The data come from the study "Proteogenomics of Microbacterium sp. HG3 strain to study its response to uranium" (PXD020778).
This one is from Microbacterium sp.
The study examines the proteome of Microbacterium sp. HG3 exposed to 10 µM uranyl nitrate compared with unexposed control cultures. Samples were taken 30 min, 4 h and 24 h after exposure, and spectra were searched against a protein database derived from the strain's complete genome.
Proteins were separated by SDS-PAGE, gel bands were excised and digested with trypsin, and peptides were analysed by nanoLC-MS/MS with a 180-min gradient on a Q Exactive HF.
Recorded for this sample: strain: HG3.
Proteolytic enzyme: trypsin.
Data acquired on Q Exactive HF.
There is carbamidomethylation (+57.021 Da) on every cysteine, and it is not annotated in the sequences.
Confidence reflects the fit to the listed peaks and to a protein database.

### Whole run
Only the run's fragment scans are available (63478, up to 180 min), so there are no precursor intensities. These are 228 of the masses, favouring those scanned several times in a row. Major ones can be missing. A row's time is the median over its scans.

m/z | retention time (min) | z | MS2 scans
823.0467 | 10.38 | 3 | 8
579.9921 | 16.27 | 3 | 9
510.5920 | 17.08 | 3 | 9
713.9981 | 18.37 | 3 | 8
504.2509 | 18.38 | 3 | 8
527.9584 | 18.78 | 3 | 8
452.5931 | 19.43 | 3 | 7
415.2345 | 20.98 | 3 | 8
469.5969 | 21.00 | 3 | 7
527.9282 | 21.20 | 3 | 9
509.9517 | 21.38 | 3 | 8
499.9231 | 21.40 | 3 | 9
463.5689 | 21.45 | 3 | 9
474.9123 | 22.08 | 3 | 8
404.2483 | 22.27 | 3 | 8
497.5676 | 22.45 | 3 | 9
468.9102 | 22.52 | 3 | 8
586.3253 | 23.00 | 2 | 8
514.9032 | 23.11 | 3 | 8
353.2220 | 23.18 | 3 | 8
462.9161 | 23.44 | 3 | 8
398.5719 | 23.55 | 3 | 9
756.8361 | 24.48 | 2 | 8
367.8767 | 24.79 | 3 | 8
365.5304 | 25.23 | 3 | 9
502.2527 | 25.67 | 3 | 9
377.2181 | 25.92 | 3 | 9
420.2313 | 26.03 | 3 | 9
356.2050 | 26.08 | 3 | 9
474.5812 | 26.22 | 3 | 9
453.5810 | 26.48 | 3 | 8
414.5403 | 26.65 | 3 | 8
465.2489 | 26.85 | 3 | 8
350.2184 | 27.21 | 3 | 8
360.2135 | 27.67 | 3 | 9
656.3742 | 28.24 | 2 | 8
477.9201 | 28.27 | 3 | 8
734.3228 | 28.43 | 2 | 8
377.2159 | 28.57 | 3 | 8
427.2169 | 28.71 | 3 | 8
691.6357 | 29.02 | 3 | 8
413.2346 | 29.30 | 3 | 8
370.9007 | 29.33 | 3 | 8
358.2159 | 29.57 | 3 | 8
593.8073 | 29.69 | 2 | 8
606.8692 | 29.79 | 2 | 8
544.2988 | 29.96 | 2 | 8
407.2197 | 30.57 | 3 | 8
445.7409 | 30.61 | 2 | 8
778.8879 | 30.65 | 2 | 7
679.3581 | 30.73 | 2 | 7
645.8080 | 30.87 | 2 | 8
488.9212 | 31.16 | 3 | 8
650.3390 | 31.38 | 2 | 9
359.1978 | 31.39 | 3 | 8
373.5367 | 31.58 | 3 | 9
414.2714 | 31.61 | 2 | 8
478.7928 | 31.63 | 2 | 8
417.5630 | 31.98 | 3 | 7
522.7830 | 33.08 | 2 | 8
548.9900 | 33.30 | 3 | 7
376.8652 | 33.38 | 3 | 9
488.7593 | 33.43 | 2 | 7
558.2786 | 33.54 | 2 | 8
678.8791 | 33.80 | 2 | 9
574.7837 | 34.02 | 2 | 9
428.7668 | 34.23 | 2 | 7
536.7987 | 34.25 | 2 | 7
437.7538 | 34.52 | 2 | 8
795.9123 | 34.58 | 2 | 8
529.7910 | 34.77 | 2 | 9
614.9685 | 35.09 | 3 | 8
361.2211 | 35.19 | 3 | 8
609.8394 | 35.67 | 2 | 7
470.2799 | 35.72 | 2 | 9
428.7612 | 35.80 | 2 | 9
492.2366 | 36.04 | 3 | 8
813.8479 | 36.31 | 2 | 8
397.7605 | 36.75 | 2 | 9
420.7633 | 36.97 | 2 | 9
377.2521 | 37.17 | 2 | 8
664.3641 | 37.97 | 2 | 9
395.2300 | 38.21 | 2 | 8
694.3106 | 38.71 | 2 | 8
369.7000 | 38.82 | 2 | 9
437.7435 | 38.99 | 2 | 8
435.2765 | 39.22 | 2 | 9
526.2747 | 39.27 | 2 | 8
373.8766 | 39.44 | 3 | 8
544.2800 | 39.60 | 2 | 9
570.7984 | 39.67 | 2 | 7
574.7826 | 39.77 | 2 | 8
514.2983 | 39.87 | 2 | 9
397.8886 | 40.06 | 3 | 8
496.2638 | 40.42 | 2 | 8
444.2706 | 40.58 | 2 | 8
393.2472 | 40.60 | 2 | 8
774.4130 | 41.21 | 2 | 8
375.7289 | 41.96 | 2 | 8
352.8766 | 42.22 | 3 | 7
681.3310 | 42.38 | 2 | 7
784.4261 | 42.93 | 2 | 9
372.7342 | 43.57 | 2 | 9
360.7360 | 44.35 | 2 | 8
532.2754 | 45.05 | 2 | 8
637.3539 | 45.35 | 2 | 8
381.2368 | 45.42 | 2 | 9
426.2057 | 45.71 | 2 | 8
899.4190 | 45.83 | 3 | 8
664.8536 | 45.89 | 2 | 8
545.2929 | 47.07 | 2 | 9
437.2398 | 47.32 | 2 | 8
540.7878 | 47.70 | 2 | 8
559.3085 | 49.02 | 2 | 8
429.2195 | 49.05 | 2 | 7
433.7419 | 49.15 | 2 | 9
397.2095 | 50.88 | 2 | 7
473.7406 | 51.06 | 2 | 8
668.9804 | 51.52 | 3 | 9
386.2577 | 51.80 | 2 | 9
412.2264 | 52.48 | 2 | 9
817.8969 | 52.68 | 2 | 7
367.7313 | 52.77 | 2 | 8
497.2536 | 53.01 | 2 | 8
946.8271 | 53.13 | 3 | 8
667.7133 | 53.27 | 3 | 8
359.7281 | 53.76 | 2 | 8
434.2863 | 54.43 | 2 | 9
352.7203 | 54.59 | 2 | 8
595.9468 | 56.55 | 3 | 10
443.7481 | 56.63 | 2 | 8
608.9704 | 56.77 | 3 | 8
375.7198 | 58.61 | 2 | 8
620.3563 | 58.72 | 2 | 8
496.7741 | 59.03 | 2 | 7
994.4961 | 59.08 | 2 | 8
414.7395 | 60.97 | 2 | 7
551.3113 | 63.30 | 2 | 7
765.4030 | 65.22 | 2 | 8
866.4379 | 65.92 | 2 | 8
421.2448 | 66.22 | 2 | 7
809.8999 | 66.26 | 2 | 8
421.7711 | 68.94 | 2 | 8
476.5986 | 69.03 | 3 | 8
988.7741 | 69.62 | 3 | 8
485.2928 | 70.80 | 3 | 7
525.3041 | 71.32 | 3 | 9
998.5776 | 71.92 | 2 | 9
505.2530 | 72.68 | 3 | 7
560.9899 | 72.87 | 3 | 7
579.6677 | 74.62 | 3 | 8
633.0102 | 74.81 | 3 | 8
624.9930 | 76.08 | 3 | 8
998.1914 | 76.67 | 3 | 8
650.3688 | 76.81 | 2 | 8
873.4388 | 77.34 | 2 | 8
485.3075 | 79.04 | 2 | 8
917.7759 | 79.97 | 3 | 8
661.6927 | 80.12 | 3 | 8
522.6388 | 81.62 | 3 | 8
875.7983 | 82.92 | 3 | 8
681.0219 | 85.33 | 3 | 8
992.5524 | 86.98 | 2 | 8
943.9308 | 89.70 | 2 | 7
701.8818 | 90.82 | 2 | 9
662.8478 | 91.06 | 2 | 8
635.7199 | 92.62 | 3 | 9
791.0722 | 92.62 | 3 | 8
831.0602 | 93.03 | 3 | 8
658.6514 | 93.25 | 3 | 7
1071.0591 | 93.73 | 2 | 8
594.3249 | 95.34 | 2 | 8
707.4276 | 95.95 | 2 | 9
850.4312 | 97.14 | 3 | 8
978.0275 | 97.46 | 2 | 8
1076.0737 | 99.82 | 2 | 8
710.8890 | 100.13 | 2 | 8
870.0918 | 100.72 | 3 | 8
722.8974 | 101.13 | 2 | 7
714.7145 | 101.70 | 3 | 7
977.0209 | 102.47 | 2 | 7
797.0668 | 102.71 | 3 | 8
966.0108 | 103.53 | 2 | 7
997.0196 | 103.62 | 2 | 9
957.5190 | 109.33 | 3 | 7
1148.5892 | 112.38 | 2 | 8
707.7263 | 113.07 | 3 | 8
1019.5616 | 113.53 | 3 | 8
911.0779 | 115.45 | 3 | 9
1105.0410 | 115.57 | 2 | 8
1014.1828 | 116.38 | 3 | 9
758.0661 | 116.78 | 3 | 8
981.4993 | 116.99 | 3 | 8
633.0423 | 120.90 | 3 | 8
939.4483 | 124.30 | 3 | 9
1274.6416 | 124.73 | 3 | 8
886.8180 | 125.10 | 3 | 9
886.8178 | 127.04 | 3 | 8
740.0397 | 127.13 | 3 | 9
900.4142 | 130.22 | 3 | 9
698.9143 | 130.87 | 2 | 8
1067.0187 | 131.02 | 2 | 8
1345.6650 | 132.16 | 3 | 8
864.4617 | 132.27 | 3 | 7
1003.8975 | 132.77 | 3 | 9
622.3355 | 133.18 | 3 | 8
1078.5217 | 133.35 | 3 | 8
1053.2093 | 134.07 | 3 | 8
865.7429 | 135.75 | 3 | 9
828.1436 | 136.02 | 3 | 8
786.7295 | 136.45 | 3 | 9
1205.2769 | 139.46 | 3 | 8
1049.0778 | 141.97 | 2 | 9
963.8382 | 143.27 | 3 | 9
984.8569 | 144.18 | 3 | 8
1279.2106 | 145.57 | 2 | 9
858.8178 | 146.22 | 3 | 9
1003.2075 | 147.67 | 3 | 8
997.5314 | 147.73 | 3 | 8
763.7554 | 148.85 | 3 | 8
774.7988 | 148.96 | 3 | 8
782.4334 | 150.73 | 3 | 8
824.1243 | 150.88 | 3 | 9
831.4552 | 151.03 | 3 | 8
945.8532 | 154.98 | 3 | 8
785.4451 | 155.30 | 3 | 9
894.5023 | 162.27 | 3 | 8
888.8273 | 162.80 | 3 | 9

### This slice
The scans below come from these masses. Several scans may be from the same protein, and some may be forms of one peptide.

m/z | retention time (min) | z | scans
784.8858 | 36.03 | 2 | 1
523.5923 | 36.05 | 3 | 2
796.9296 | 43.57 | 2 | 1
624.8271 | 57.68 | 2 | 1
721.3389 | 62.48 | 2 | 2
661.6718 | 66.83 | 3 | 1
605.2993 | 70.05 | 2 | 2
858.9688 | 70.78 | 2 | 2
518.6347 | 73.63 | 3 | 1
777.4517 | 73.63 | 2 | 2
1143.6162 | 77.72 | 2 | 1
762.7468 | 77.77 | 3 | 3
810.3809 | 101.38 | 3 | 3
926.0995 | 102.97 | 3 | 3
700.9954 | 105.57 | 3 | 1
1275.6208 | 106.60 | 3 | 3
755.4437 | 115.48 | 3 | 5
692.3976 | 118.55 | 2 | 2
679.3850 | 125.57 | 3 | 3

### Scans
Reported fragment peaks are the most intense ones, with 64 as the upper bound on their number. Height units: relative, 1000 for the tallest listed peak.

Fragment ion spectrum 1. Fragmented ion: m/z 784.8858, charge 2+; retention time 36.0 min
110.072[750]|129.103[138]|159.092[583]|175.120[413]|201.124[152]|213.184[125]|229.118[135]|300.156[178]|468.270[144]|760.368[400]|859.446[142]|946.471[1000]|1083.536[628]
Interpreted peaks:
y1 +R: 175.12
y4 +VGH: 468.27
y6 +YE: 760.37
y7 +V: 859.45
y8 +S: 946.47
y9 +H: 1083.54
b2 +EV: 229.12
b3 +A: 300.16
a2: 201.12
immonium H: 110.07
immonium W: 159.09
Possible sequences:
* EVAWHSVYEVGHR: confident, 99%
Source protein: 3-hydroxybenzoate 4-monooxygenase (F6W70_14600, A0AAD3ZYF2, Microbacterium maritypicum)

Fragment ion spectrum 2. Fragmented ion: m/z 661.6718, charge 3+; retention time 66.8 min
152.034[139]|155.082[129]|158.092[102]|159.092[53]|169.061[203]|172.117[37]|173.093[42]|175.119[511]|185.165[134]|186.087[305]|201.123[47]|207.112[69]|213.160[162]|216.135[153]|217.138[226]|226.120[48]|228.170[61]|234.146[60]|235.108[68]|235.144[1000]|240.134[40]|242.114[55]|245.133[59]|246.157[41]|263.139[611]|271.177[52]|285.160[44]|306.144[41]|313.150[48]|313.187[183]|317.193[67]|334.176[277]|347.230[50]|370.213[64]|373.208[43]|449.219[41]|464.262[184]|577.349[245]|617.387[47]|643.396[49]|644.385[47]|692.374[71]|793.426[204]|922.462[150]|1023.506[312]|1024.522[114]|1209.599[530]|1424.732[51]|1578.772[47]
Interpreted peaks:
y1 +R: 175.12
y2 +A: 246.16
y3 +A: 317.19
y4 +F: 464.26
y5 +I: 577.35
y6 +D: 692.37
y7 +T: 793.43
y8 +E: 922.46
y9 +T: 1023.51
y10 +W: 1209.60
y12 +SK: 1424.73
y14 +GP: 1578.77
b2 +VY: 263.14
b3 +A: 334.18
y1-NH3: 158.09
a2: 235.14
GP internal: 155.08
YA-CO internal: 207.11
SK internal: 216.14
AGP internal: 226.12
YA internal: 235.11
GPS internal: 242.11
YAA internal: 306.14
AGPS internal: 313.15
PSK internal: 313.19
immonium W: 159.09
Possible sequences:
* VYAAGPSKWTETDIFAAR: confident, 99%
Source protein: 3-hydroxybenzoate 4-monooxygenase (F6W70_14600, A0AAD3ZYF2, Microbacterium maritypicum)

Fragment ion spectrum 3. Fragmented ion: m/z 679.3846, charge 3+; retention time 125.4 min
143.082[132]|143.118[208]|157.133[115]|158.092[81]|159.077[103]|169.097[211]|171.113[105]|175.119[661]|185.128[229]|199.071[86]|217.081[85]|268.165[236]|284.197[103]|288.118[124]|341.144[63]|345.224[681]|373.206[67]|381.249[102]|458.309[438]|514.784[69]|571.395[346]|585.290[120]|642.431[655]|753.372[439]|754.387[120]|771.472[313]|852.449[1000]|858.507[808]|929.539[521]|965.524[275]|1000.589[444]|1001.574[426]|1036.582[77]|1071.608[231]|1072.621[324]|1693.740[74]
Interpreted peaks:
y1 +R: 175.12
y3 +GI: 345.22
y4 +I: 458.31
y5 +L: 571.40
y6 +A: 642.43
y7 +E: 771.47
y8 +S: 858.51
y9 +A: 929.54
y10 +A: 1000.59
y11 +A: 1071.61
b2 +LG: 171.11
b3 +I: 284.20
b6 +EGD: 585.29
b8 +PA: 753.37
b9 +V: 852.45
b10 +L: 965.52
b11 +A: 1036.58
y1-NH3: 158.09
a2: 143.12
AA internal: 143.08
LA-CO internal: 157.13
AS internal: 159.08
PA internal: 169.10
LA internal: 185.13
SE-H2O internal: 199.07
SE internal: 217.08
PAV internal: 268.17
ASE internal: 288.12
GDPA internal: 341.14
PAVL internal: 381.25
Possible sequences:
* LGIEGDPAVLAAASEALIGIR: confident, 99%

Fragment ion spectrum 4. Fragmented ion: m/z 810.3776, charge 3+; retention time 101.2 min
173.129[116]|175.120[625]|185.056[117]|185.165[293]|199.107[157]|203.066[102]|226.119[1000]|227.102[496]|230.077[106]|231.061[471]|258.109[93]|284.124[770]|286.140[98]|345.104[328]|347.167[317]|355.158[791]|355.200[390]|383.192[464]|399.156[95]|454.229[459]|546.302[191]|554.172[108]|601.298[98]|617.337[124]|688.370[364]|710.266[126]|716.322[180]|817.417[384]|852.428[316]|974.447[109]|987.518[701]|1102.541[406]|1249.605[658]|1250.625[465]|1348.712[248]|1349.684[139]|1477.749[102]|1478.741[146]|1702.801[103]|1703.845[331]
Interpreted peaks:
y1 +R: 175.12
y3 +GD: 347.17
y5 +AK: 546.30
y6 +A: 617.34
y7 +A: 688.37
y8 +E: 817.42
y10 +GI: 987.52
y11 +D: 1102.54
y12 +F: 1249.61
y13 +V: 1348.71
y14 +E: 1477.75
b2 +DD: 231.06
b3 +N: 345.10
b5-NH3: 554.17
b7-NH3: 710.27
a2: 203.07
PE-CO internal: 199.11
PQ internal: 226.12
PE internal: 227.10
DN internal: 230.08
QE internal: 258.11
PEG internal: 284.12
EGV internal: 286.14
PEGV internal: 383.19
VPQE internal: 454.23
PQEVF internal: 601.30
PQEVFD internal: 716.32
y14 isotope: 1478.74
Possible sequences:
* DDNPEGVPQEVFDGIEAAAKGDR: confident, 99%
Source protein: Alpha/beta hydrolase (F6W70_11265, A0AAD3ZXG1, Microbacterium maritypicum)

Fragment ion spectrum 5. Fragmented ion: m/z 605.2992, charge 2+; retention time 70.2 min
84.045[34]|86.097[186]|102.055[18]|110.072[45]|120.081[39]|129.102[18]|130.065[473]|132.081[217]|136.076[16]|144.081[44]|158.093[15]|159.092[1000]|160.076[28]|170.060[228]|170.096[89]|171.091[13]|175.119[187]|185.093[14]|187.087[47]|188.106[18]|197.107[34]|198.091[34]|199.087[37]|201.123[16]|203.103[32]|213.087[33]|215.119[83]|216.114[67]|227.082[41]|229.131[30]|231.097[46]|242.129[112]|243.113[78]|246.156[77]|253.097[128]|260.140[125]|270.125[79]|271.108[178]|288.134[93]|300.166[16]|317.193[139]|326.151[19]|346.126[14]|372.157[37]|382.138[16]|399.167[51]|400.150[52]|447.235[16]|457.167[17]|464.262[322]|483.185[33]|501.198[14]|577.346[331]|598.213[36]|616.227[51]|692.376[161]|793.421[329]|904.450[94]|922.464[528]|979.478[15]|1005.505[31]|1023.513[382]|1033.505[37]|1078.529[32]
Against scan 2, the neutral mass is about 773.41 Da lighter. The peaks in common include that scan's y2, y3, y4, y5, y6, y7, y8 and y9.
Interpreted peaks:
y1 +R: 175.12
y2 +A: 246.16
y3 +A: 317.19
y4 +F: 464.26
y5 +I: 577.35
y6 +D: 692.38
y7 +T: 793.42
y8 +E: 922.46
y9 +T: 1023.51
b2 +WT: 288.13
y1-NH3: 158.09
y2-NH3: 229.13
y3-NH3: 300.17
y4-NH3: 447.24
y8-H2O: 904.45
y9-H2O: 1005.51
b2-H2O: 270.13
b3-H2O: 399.17
a2: 260.14
TE-CO internal: 203.10
TE-H2O internal: 213.09
TE internal: 231.10
ETD internal: 346.13
immonium E-H2O: 84.05
immonium L/I: 86.10
immonium E: 102.06
immonium F: 120.08
immonium W: 159.09
Possible sequences:
* WTETDIFAAR: confident, 99%
Source protein: 3-hydroxybenzoate 4-monooxygenase (F6W70_14600, A0AAD3ZYF2, Microbacterium maritypicum)

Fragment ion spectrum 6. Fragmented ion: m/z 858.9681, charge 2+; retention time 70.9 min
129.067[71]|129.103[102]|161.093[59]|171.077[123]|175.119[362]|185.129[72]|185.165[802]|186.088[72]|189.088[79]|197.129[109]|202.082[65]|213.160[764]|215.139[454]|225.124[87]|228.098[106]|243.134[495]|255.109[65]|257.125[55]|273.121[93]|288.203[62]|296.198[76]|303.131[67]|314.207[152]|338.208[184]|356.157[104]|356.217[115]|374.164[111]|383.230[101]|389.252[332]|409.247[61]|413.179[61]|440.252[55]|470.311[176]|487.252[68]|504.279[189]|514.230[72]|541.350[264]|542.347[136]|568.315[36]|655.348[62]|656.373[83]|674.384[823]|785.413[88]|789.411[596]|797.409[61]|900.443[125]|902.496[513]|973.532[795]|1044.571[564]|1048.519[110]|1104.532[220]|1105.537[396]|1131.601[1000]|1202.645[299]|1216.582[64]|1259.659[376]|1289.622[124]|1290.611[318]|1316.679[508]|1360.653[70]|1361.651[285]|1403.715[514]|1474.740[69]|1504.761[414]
Interpreted peaks:
y1 +R: 175.12
y2 +L: 288.20
y3 +T: 389.25
y4 +D: 504.28
y6 +GI: 674.38
y7 +D: 789.41
y8 +I: 902.50
y9 +A: 973.53
y10 +A: 1044.57
y11 +S: 1131.60
y12 +A: 1202.65
y13 +G: 1259.66
y14 +G: 1316.68
y15 +S: 1403.72
y16 +T: 1504.76
b2 +VL: 213.16
b3 +T: 314.21
y4-NH3: 487.25
y6-H2O: 656.37
b3-H2O: 296.20
b4-H2O: 383.23
b5-H2O: 440.25
b7-H2O: 568.32
b8-H2O: 655.35
b10-H2O: 797.41
a2: 185.17
GA internal: 129.07
TS-CO internal: 161.09
TS-H2O internal: 171.08
AI internal: 185.13
GGA internal: 186.09
TS internal: 189.09
LT-H2O internal: 197.13
SGG internal: 202.08
LT internal: 215.14
SGGA internal: 273.12
TSGG internal: 303.13
Possible sequences:
* VLTSGGASAAIDGIDTLR: probable, 90%
Probably co-isolated: ELLAGQGFDEDAPVVR, 2+, precursor 858.43. Ions: b2 243.13, b3 356.22, y4 470.31, y5 541.35, y7 785.41, y8 900.44, y10 1104.53, y12 1289.62, y13 1360.65

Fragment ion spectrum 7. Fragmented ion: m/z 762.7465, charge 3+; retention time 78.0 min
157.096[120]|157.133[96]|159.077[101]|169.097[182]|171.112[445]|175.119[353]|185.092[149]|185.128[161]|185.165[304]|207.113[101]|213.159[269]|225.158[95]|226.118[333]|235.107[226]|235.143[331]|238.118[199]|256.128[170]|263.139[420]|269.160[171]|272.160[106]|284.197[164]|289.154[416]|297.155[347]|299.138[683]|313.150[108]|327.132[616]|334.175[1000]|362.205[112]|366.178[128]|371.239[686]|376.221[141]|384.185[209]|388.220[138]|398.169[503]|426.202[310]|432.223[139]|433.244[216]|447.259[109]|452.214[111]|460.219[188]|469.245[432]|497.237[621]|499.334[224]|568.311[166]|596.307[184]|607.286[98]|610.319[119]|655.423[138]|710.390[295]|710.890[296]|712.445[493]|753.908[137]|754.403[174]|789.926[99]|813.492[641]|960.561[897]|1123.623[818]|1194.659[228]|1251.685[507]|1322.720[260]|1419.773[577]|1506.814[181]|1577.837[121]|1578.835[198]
Interpreted peaks:
y1 +R: 175.12
y3 +PV: 371.24
y4 +K: 499.33
y6 +GV: 655.42
y7 +G: 712.45
y8 +T: 813.49
y9 +F: 960.56
y10 +Y: 1123.62
y11 +A: 1194.66
y12 +G: 1251.69
y13 +A: 1322.72
y14 +P: 1419.77
y14^2+: 710.39
y15 +S: 1506.81
y15^2+: 753.91
y16 +A: 1577.84
b2 +VA: 171.11
b3 +Y: 334.18
b4 +Y: 497.24
b5 +V: 596.31
a4: 469.25
a5: 568.31
GV internal: 157.10
IA-CO internal: 157.13
AS internal: 159.08
PA internal: 169.10
SP internal: 185.09
IA internal: 185.13
VI-CO internal: 185.17
AY-CO internal: 207.11
VI internal: 213.16
PAG internal: 226.12
AY internal: 235.11
YV-CO internal: 235.14
ASP-H2O internal: 238.12
ASP internal: 256.13
YV internal: 263.14
IAS internal: 272.16
VIA internal: 284.20
PAGA internal: 297.16
YY-CO internal: 299.14
SPAG internal: 313.15
YY internal: 327.13
YVI internal: 376.22
AYY internal: 398.17
YYV internal: 426.20
YVIA internal: 447.26
PAGAY internal: 460.22
PAGAYF internal: 607.29
y14^2+ isotope: 710.89
y15^2+ isotope: 754.40
y16 isotope: 1578.84
Possible sequences:
* VAYYVIASPAGAYFTGGVKPVR: confident, 99%

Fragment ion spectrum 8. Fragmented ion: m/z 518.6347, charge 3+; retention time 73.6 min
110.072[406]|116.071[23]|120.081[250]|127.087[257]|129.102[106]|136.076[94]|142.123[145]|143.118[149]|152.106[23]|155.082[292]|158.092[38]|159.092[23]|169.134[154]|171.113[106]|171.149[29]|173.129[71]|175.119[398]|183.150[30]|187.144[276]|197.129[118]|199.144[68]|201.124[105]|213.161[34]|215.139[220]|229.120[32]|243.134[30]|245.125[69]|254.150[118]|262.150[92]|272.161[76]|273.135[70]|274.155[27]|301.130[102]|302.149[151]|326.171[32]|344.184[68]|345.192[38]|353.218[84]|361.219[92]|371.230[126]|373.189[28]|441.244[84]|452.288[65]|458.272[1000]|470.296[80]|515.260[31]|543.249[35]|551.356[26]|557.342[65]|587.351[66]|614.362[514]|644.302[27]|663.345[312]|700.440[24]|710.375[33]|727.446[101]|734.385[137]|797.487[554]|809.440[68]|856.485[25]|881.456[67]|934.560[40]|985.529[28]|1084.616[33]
Interpreted peaks:
y1 +R: 175.12
y2 +S: 262.15
y3 +V: 361.22
y4 +P: 458.27
y5 +V: 557.34
y6 +G: 614.36
y7 +L: 727.45
y8 +E: 856.49
y9 +E: 985.53
b2 +VA: 171.11
b3 +T: 272.16
b4 +V: 371.23
b5 +V: 470.30
y1-NH3: 158.09
y2-NH3: 245.13
y4-NH3: 441.24
b3-H2O: 254.15
b4-H2O: 353.22
b5-H2O: 452.29
b6-H2O: 551.36
b8-H2O: 809.44
a2: 143.12
VP-CO internal: 169.13
VV-CO internal: 171.15
TV-CO internal: 173.13
VP internal: 197.13
VV internal: 199.14
TV internal: 201.12
EL-CO internal: 215.14
VE internal: 229.12
EL internal: 243.13
Possible sequences:
* VATVVVEELGVPVSR: confident, 99%

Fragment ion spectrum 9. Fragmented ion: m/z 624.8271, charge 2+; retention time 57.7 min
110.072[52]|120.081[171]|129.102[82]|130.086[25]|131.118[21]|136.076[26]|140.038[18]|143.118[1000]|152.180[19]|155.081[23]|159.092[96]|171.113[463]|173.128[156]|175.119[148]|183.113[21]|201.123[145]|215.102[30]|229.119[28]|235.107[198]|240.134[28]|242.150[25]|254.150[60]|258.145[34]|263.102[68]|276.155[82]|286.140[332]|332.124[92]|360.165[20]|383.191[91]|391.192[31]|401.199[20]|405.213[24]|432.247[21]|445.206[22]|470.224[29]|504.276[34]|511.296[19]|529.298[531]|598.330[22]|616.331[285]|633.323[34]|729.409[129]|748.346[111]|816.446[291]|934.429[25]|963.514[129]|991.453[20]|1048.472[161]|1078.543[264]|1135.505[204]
Interpreted peaks:
y2 +EK: 276.16
y4 +GV: 432.25
y5 +P: 529.30
y6 +S: 616.33
y7 +L: 729.41
y8 +S: 816.45
y9 +F: 963.51
y10 +D: 1078.54
b2 +AV: 171.11
b3 +D: 286.14
b6 +FSL: 633.32
y1-H2O: 129.10
y1-NH3: 130.09
a2: 143.12
a3: 258.15
PG internal: 155.08
SL-CO internal: 173.13
SL-H2O internal: 183.11
SL internal: 201.12
VD internal: 215.10
VE internal: 229.12
FS internal: 235.11
PGV internal: 254.15
DF internal: 263.10
PGVE internal: 383.19
immonium F: 120.08
Possible sequences:
* AVDFSLSPGVEK: confident, 99%

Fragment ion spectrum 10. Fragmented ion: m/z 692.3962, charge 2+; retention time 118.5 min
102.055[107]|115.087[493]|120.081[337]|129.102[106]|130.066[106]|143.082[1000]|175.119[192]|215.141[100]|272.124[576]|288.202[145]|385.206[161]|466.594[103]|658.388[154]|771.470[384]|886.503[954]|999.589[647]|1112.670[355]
Interpreted peaks:
y1 +R: 175.12
y2 +L: 288.20
y5 +LQE: 658.39
y6 +L: 771.47
y7 +D: 886.50
y8 +L: 999.59
y9 +L: 1112.67
b2 +AA: 143.08
b3 +E: 272.12
b4 +L: 385.21
a2: 115.09
immonium E: 102.06
Possible sequences:
* AAELLDLLQELR: confident, 99%

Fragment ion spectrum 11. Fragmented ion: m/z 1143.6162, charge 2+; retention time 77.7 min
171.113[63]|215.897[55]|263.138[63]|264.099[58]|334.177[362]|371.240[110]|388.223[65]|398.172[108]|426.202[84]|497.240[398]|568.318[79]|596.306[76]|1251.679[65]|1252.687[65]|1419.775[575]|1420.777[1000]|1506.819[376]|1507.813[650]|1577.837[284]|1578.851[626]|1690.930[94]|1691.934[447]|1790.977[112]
The same neutral mass as scan 7, at another charge and at about the same time. Shared peaks include that scan's b3, b4, b5, y3, y12, y14, y15 and y16.
Interpreted peaks:
y3 +PVR: 371.24
y12: 1251.68
y14 +PA: 1419.78
y15 +S: 1506.82
y16 +A: 1577.84
y17 +I: 1690.93
b2 +VA: 171.11
b3 +Y: 334.18
b4 +Y: 497.24
b5 +V: 596.31
YV internal: 263.14
AYY internal: 398.17
YYV internal: 426.20
y12 isotope: 1252.69
y15 isotope: 1507.81
Possible sequences:
* VAYYVIASPAGAYFTGGVKPVR: probable, 90%

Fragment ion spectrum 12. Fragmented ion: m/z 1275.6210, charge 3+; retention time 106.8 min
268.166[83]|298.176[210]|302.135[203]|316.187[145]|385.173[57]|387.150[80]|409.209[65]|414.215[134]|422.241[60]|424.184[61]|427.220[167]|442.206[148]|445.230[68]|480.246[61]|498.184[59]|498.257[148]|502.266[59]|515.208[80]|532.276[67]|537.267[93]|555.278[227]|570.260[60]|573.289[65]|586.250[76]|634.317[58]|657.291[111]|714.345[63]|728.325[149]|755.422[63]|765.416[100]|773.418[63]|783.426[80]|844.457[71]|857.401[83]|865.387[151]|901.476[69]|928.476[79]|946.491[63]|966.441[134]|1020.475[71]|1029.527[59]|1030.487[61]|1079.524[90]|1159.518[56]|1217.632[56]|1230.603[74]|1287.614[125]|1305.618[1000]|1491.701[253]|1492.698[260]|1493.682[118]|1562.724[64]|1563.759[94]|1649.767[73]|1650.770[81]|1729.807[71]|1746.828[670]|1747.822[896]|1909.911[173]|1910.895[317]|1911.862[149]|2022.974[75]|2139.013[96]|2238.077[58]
Interpreted peaks:
y4: 570.26
y5 +S: 657.29
y6 +A: 728.33
y7 +H: 865.39
y8 +T: 966.44
y9 +L: 1079.52
y11 +PE: 1305.62
y12 +W: 1491.70
y13 +A: 1562.72
y14 +S: 1649.77
y15 +P: 1746.83
y16 +Y: 1909.91
y17 +I: 2022.97
b3 +TLT: 316.19
b4 +E: 445.23
b6 +AG: 573.29
b8 +PL: 783.43
b9 +Y: 946.49
b12 +TGL: 1217.63
y11-H2O: 1287.61
y15-NH3: 1729.81
b3-H2O: 298.18
b4-H2O: 427.22
b5-H2O: 498.26
b6-H2O: 555.28
b8-H2O: 765.42
b9-H2O: 928.48
b10-H2O: 1029.53
GPL internal: 268.17
TEA internal: 302.14
GDVD internal: 387.15
PSAW internal: 442.21
PLYTG internal: 532.28
y12 isotope: 1492.70
y14 isotope: 1650.77
y15 isotope: 1747.82
Possible sequences:
* TLTEAGPLYTGLAQGDVDIYPSAWPELTHASYMEK: confident, 99%

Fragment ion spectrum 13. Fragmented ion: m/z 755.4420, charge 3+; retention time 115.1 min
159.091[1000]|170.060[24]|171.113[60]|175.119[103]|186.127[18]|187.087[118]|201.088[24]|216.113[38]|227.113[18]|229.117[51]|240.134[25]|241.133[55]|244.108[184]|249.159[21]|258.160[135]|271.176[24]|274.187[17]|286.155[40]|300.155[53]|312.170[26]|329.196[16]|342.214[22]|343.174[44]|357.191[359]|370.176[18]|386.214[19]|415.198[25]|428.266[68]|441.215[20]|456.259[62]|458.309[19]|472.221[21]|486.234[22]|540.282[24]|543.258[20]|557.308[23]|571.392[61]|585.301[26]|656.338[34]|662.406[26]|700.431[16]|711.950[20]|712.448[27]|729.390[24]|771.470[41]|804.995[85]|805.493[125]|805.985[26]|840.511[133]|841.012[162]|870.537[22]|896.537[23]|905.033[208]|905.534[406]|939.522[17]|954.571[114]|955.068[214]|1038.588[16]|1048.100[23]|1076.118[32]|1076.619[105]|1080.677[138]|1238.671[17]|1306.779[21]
Interpreted peaks:
y1 +R: 175.12
y4 +VAL: 458.31
y5 +I: 571.39
y6 +E: 700.43
y7 +A: 771.47
y8 +V: 870.54
y10 +PL: 1080.68
y12^2+ +SR: 662.41
y13^2+ +V: 711.95
y15^2+ +VS: 805.00
y16^2+ +A: 840.51
y17^2+ +E: 905.03
y18^2+ +V: 954.57
y20^2+ +GW: 1076.12
b2 +LG: 171.11
b3 +W: 357.19
b4 +V: 456.26
b5 +E: 585.30
b6 +A: 656.34
y2-NH3: 271.18
y3-NH3: 342.21
y12-NH3: 1306.78
a3: 329.20
a4: 428.27
a5: 557.31
EA internal: 201.09
GW-CO internal: 216.11
VE internal: 229.12
GW internal: 244.11
WV-CO internal: 258.16
WV internal: 286.16
VEA internal: 300.16
GWV internal: 343.17
WVE internal: 415.20
GWVE internal: 472.22
WVEA internal: 486.23
immonium W: 159.09
y13^2+ isotope: 712.45
y15^2+ isotope: 805.49
y16^2+ isotope: 841.01
y17^2+ isotope: 905.53
y18^2+ isotope: 955.07
Possible sequences:
* LGWVEAVSVSRPLVAEIVALR: confident, 99%

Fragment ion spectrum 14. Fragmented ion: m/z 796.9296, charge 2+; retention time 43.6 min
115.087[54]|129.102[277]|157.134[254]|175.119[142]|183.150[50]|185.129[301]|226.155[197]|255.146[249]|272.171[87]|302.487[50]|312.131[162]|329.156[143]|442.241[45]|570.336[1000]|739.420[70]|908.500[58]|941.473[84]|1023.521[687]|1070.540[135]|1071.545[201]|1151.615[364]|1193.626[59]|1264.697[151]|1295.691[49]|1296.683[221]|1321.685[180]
Interpreted peaks:
y1 +R: 175.12
y2 +P: 272.17
y5 +GIQ: 570.34
y9: 941.47
y11 +PL: 1151.62
y12 +L: 1264.70
y14^2+ +GR: 739.42
b3 +DGR: 329.16
b4 +L: 442.24
b9: 908.50
b10 +D: 1023.52
b12 +GI: 1193.63
b13 +Q: 1321.69
y2-NH3: 255.15
b3-NH3: 312.13
Possible sequences:
* DGRLPLGQADGIQPR: confident, 99%
Source protein: 3-hydroxybenzoate 4-monooxygenase (F6W70_14600, A0AAD3ZYF2, Microbacterium maritypicum)

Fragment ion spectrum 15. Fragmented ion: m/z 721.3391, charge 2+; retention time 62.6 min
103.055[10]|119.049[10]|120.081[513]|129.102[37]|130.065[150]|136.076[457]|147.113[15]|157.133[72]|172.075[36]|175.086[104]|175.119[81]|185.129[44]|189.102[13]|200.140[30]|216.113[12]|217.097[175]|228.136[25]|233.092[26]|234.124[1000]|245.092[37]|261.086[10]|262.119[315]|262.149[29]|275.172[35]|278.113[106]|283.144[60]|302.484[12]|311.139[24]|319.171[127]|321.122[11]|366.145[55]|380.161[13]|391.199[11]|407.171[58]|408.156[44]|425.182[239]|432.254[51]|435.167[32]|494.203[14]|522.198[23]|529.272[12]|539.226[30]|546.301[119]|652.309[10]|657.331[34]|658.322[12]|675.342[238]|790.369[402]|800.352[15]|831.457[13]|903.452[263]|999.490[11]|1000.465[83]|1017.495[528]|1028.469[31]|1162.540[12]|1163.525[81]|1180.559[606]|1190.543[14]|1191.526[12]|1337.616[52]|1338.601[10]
Interpreted peaks:
y1 +R: 175.12
y2 +S: 262.15
y3 +G: 319.17
y4 +L: 432.25
y5 +N: 546.30
y6 +E: 675.34
y7 +D: 790.37
y8 +L: 903.45
y9 +N: 1017.50
y10 +Y: 1180.56
b2 +NF: 262.12
b3 +Y: 425.18
b4 +N: 539.23
b5 +L: 652.31
y5-NH3: 529.27
y6-H2O: 657.33
y9-H2O: 999.49
y9-NH3: 1000.47
y10-H2O: 1162.54
y10-NH3: 1163.53
b2-NH3: 245.09
b3-H2O: 407.17
b3-NH3: 408.16
b4-NH3: 522.20
a2: 234.12
NL-CO internal: 200.14
NL internal: 228.14
YN internal: 278.11
FY-CO internal: 283.14
FY internal: 311.14
YNL internal: 391.20
immonium F: 120.08
immonium Y: 136.08
Possible sequences:
* NFYNLDENLGSR: confident, 99%
Source protein: Alpha/beta hydrolase (F6W70_11265, A0AAD3ZXG1, Microbacterium maritypicum)

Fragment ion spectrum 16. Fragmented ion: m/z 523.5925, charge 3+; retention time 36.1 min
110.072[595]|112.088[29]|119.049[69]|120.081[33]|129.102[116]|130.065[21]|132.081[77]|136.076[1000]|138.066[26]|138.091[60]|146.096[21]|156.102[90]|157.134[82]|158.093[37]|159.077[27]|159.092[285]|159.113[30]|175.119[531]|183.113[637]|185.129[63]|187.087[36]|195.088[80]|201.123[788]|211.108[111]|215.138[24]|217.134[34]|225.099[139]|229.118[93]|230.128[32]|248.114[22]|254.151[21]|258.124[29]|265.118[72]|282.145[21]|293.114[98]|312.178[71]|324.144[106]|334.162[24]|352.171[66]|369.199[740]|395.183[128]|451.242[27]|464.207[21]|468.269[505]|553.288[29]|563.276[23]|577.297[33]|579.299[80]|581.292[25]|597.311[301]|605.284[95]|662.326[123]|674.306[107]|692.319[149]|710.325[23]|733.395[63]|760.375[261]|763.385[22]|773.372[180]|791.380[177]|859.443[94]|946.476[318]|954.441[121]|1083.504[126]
The same neutral mass as scan 1, at another charge and at about the same time. The peaks in common include that scan's b2, y1, y4, y6, y7 and y8.
Interpreted peaks:
y1 +R: 175.12
y2 +H: 312.18
y3 +G: 369.20
y4 +V: 468.27
y5 +E: 597.31
y6 +Y: 760.38
y7 +V: 859.44
y8 +S: 946.48
b2 +EV: 229.12
b6: 710.33
y1-NH3: 158.09
y3-NH3: 352.17
y4-NH3: 451.24
y5-H2O: 579.30
b2-H2O: 211.11
b3-H2O: 282.15
b5-H2O: 605.28
b6-H2O: 692.32
b7-H2O: 791.38
b8-H2O: 954.44
a2: 201.12
GH internal: 195.09
HS internal: 225.10
AW-CO internal: 230.13
AW internal: 258.12
YE-CO internal: 265.12
YE internal: 293.11
WH internal: 324.14
AWH internal: 395.18
immonium H: 110.07
immonium R-NH3: 112.09
immonium Y: 136.08
immonium W: 159.09
Possible sequences:
* EVAWHSVYEVGHR: confident, 99%
Source protein: 3-hydroxybenzoate 4-monooxygenase (F6W70_14600, A0AAD3ZYF2, Microbacterium maritypicum)

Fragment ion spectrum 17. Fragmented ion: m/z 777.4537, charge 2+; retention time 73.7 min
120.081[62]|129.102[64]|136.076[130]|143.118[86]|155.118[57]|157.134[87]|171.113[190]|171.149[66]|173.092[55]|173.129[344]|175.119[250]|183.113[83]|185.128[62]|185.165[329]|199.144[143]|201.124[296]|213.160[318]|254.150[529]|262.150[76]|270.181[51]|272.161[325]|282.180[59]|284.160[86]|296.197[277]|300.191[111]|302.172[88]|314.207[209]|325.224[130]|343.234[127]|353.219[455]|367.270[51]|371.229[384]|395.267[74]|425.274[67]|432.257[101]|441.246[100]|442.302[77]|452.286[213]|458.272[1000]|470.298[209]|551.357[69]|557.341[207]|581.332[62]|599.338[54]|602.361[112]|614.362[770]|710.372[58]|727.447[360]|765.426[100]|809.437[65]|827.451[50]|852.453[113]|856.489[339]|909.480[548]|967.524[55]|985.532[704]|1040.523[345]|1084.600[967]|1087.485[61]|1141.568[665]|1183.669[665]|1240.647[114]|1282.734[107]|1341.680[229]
The same neutral mass as scan 8, at another charge and at about the same time. Shared peaks include scan 8's y1, y2, y4, y5, y6, y7, y8 and y9.
Interpreted peaks:
y1 +R: 175.12
y2 +S: 262.15
y4 +PV: 458.27
y5 +V: 557.34
y6 +G: 614.36
y7 +L: 727.45
y8 +E: 856.49
y9 +E: 985.53
y10 +V: 1084.60
y11 +V: 1183.67
y12 +V: 1282.73
b2 +VA: 171.11
b3 +T: 272.16
b4 +V: 371.23
b5 +V: 470.30
b8 +VEE: 827.45
y4-NH3: 441.25
y9-H2O: 967.52
b3-H2O: 254.15
b4-H2O: 353.22
b5-H2O: 452.29
b6-H2O: 551.36
b8-H2O: 809.44
a2: 143.12
a4: 343.23
a5: 442.30
VV-CO internal: 171.15
AT internal: 173.09
TV-CO internal: 173.13
TV-H2O internal: 183.11
VV internal: 199.14
TV internal: 201.12
LGV internal: 270.18
TVV-H2O internal: 282.18
PVS internal: 284.16
VPV internal: 296.20
TVV internal: 300.19
Possible sequences:
* VATVVVEELGVPVSR: probable, 90%
Probably co-isolated: LVTVTMGSYGIGVTR, 2+, precursor 777.42. Ions: b2 213.16, b3 314.21, y4 432.26, y6 602.36, y7 765.43, y8 852.45, y9 909.48, y10 1040.52, y11 1141.57, y13 1341.68

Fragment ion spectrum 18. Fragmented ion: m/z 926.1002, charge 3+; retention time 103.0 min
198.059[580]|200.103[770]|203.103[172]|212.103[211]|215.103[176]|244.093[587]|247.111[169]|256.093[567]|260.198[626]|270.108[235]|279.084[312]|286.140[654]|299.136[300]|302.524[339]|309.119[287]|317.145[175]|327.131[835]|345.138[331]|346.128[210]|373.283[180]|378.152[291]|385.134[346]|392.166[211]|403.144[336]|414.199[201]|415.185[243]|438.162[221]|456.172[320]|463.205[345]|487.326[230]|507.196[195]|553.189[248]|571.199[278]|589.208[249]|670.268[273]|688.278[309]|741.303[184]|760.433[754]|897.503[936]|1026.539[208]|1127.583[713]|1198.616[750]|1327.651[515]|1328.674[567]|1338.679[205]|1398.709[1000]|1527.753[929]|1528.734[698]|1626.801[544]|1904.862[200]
Interpreted peaks:
y2 +IK: 260.20
y3 +L: 373.28
y4 +N: 487.33
y6 +SW: 760.43
y7 +H: 897.50
y8 +E: 1026.54
y9 +T: 1127.58
y10 +A: 1198.62
y11 +E: 1327.65
y12 +A: 1398.71
y13 +E: 1527.75
y14 +V: 1626.80
y16 +M[Oxidation]M: 1904.86
b3 +ADG: 244.09
b4 +T: 345.14
b6 +ED: 589.21
b7 +V: 688.28
b4-H2O: 327.13
b5-H2O: 456.17
b6-H2O: 571.20
b7-H2O: 670.27
b8-H2O: 741.30
a4: 317.15
DV internal: 215.10
M[Oxidation]M internal: 279.08
DVA internal: 286.14
M[Oxidation]MV internal: 378.15
IM[Oxidation]M internal: 392.17
DGTE internal: 403.14
EDVA internal: 415.19
AIM[Oxidation]M internal: 463.21
M[Oxidation]MVE internal: 507.20
Possible sequences:
* ADGTEDVAIM[Oxidation]MVEAEATEHSWNLIK: possible, 60%
* ADGTEDVAIMM[Oxidation]VEAEATEHSWNLIK: possible, 40%
Positional isomers that this scan does not fully resolve.

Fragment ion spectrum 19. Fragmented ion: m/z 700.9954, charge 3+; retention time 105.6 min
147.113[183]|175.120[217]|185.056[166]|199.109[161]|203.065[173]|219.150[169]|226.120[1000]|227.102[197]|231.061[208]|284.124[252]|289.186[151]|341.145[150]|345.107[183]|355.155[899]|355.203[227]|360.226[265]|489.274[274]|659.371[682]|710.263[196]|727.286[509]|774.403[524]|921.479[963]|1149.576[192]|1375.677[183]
Compared with scan 4, the neutral mass is about 328.15 Da lighter. The peaks in common include that scan's b2 and b3. Shifted by that mass: scan 4's y6 to 289.19 (y3 here), y7 to 360.23 (y4 here), y8 to 489.27 (y5 here), y10 to 659.37 (y7 here), y11 to 774.40 (y8 here).
Interpreted peaks:
y1 +K: 147.11
y3 +AA: 289.19
y4 +A: 360.23
y5 +E: 489.27
y7 +GI: 659.37
y8 +D: 774.40
y9 +F: 921.48
y11 +EV: 1149.58
b2 +DD: 231.06
b3 +N: 345.11
b7: 727.29
b7-NH3: 710.26
a2: 203.07
PE-CO internal: 199.11
PQ internal: 226.12
PE internal: 227.10
PEG internal: 284.12
NPE internal: 341.15
Possible sequences:
* DDNPEGVPQEVFDGIEAAAK: confident, 99%
Source protein: Alpha/beta hydrolase (F6W70_11265, A0AAD3ZXG1, Microbacterium maritypicum)

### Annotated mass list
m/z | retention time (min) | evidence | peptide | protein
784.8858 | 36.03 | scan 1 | EVAWHSVYEVGHR | 3-hydroxybenzoate 4-monooxygenase (A0AAD3ZYF2)
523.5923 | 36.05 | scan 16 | EVAWHSVYEVGHR | 3-hydroxybenzoate 4-monooxygenase (A0AAD3ZYF2)
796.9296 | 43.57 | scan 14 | DGRLPLGQADGIQPR | 3-hydroxybenzoate 4-monooxygenase (A0AAD3ZYF2)
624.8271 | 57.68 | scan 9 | AVDFSLSPGVEK | -
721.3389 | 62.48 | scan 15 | NFYNLDENLGSR | Alpha/beta hydrolase (A0AAD3ZXG1)
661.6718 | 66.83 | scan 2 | VYAAGPSKWTETDIFAAR | 3-hydroxybenzoate 4-monooxygenase (A0AAD3ZYF2)
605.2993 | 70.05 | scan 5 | WTETDIFAAR | 3-hydroxybenzoate 4-monooxygenase (A0AAD3ZYF2)
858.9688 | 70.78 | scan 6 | VLTSGGASAAIDGIDTLR | -
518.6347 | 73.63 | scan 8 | VATVVVEELGVPVSR | -
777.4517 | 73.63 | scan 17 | VATVVVEELGVPVSR | -
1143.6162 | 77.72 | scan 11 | VAYYVIASPAGAYFTGGVKPVR | -
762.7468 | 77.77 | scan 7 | VAYYVIASPAGAYFTGGVKPVR | -
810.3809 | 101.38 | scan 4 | DDNPEGVPQEVFDGIEAAAKGDR | Alpha/beta hydrolase (A0AAD3ZXG1)
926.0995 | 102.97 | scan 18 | ADGTEDVAIM[Oxidation]MVEAEATEHSWNLIK (site uncertain) | -
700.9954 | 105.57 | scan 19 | DDNPEGVPQEVFDGIEAAAK | Alpha/beta hydrolase (A0AAD3ZXG1)
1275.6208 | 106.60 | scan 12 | TLTEAGPLYTGLAQGDVDIYPSAWPELTHASYMEK | -
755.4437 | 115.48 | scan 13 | LGWVEAVSVSRPLVAEIVALR | -
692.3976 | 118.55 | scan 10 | AAELLDLLQELR | -
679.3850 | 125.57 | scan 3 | LGIEGDPAVLAAASEALIGIR | -

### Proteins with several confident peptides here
- Scans 1, 2, 5, 14 and 16: 4 peptides of 3-hydroxybenzoate 4-monooxygenase (F6W70_14600, A0AAD3ZYF2, Microbacterium maritypicum). These scans cover residues 66-80, 309-321 and 565-582 of its 623 residues.
- Scans 4, 15 and 19: 3 peptides of Alpha/beta hydrolase (F6W70_11265, A0AAD3ZXG1, Microbacterium maritypicum). These scans cover residues 134-156 and 166-177 of its 280 residues.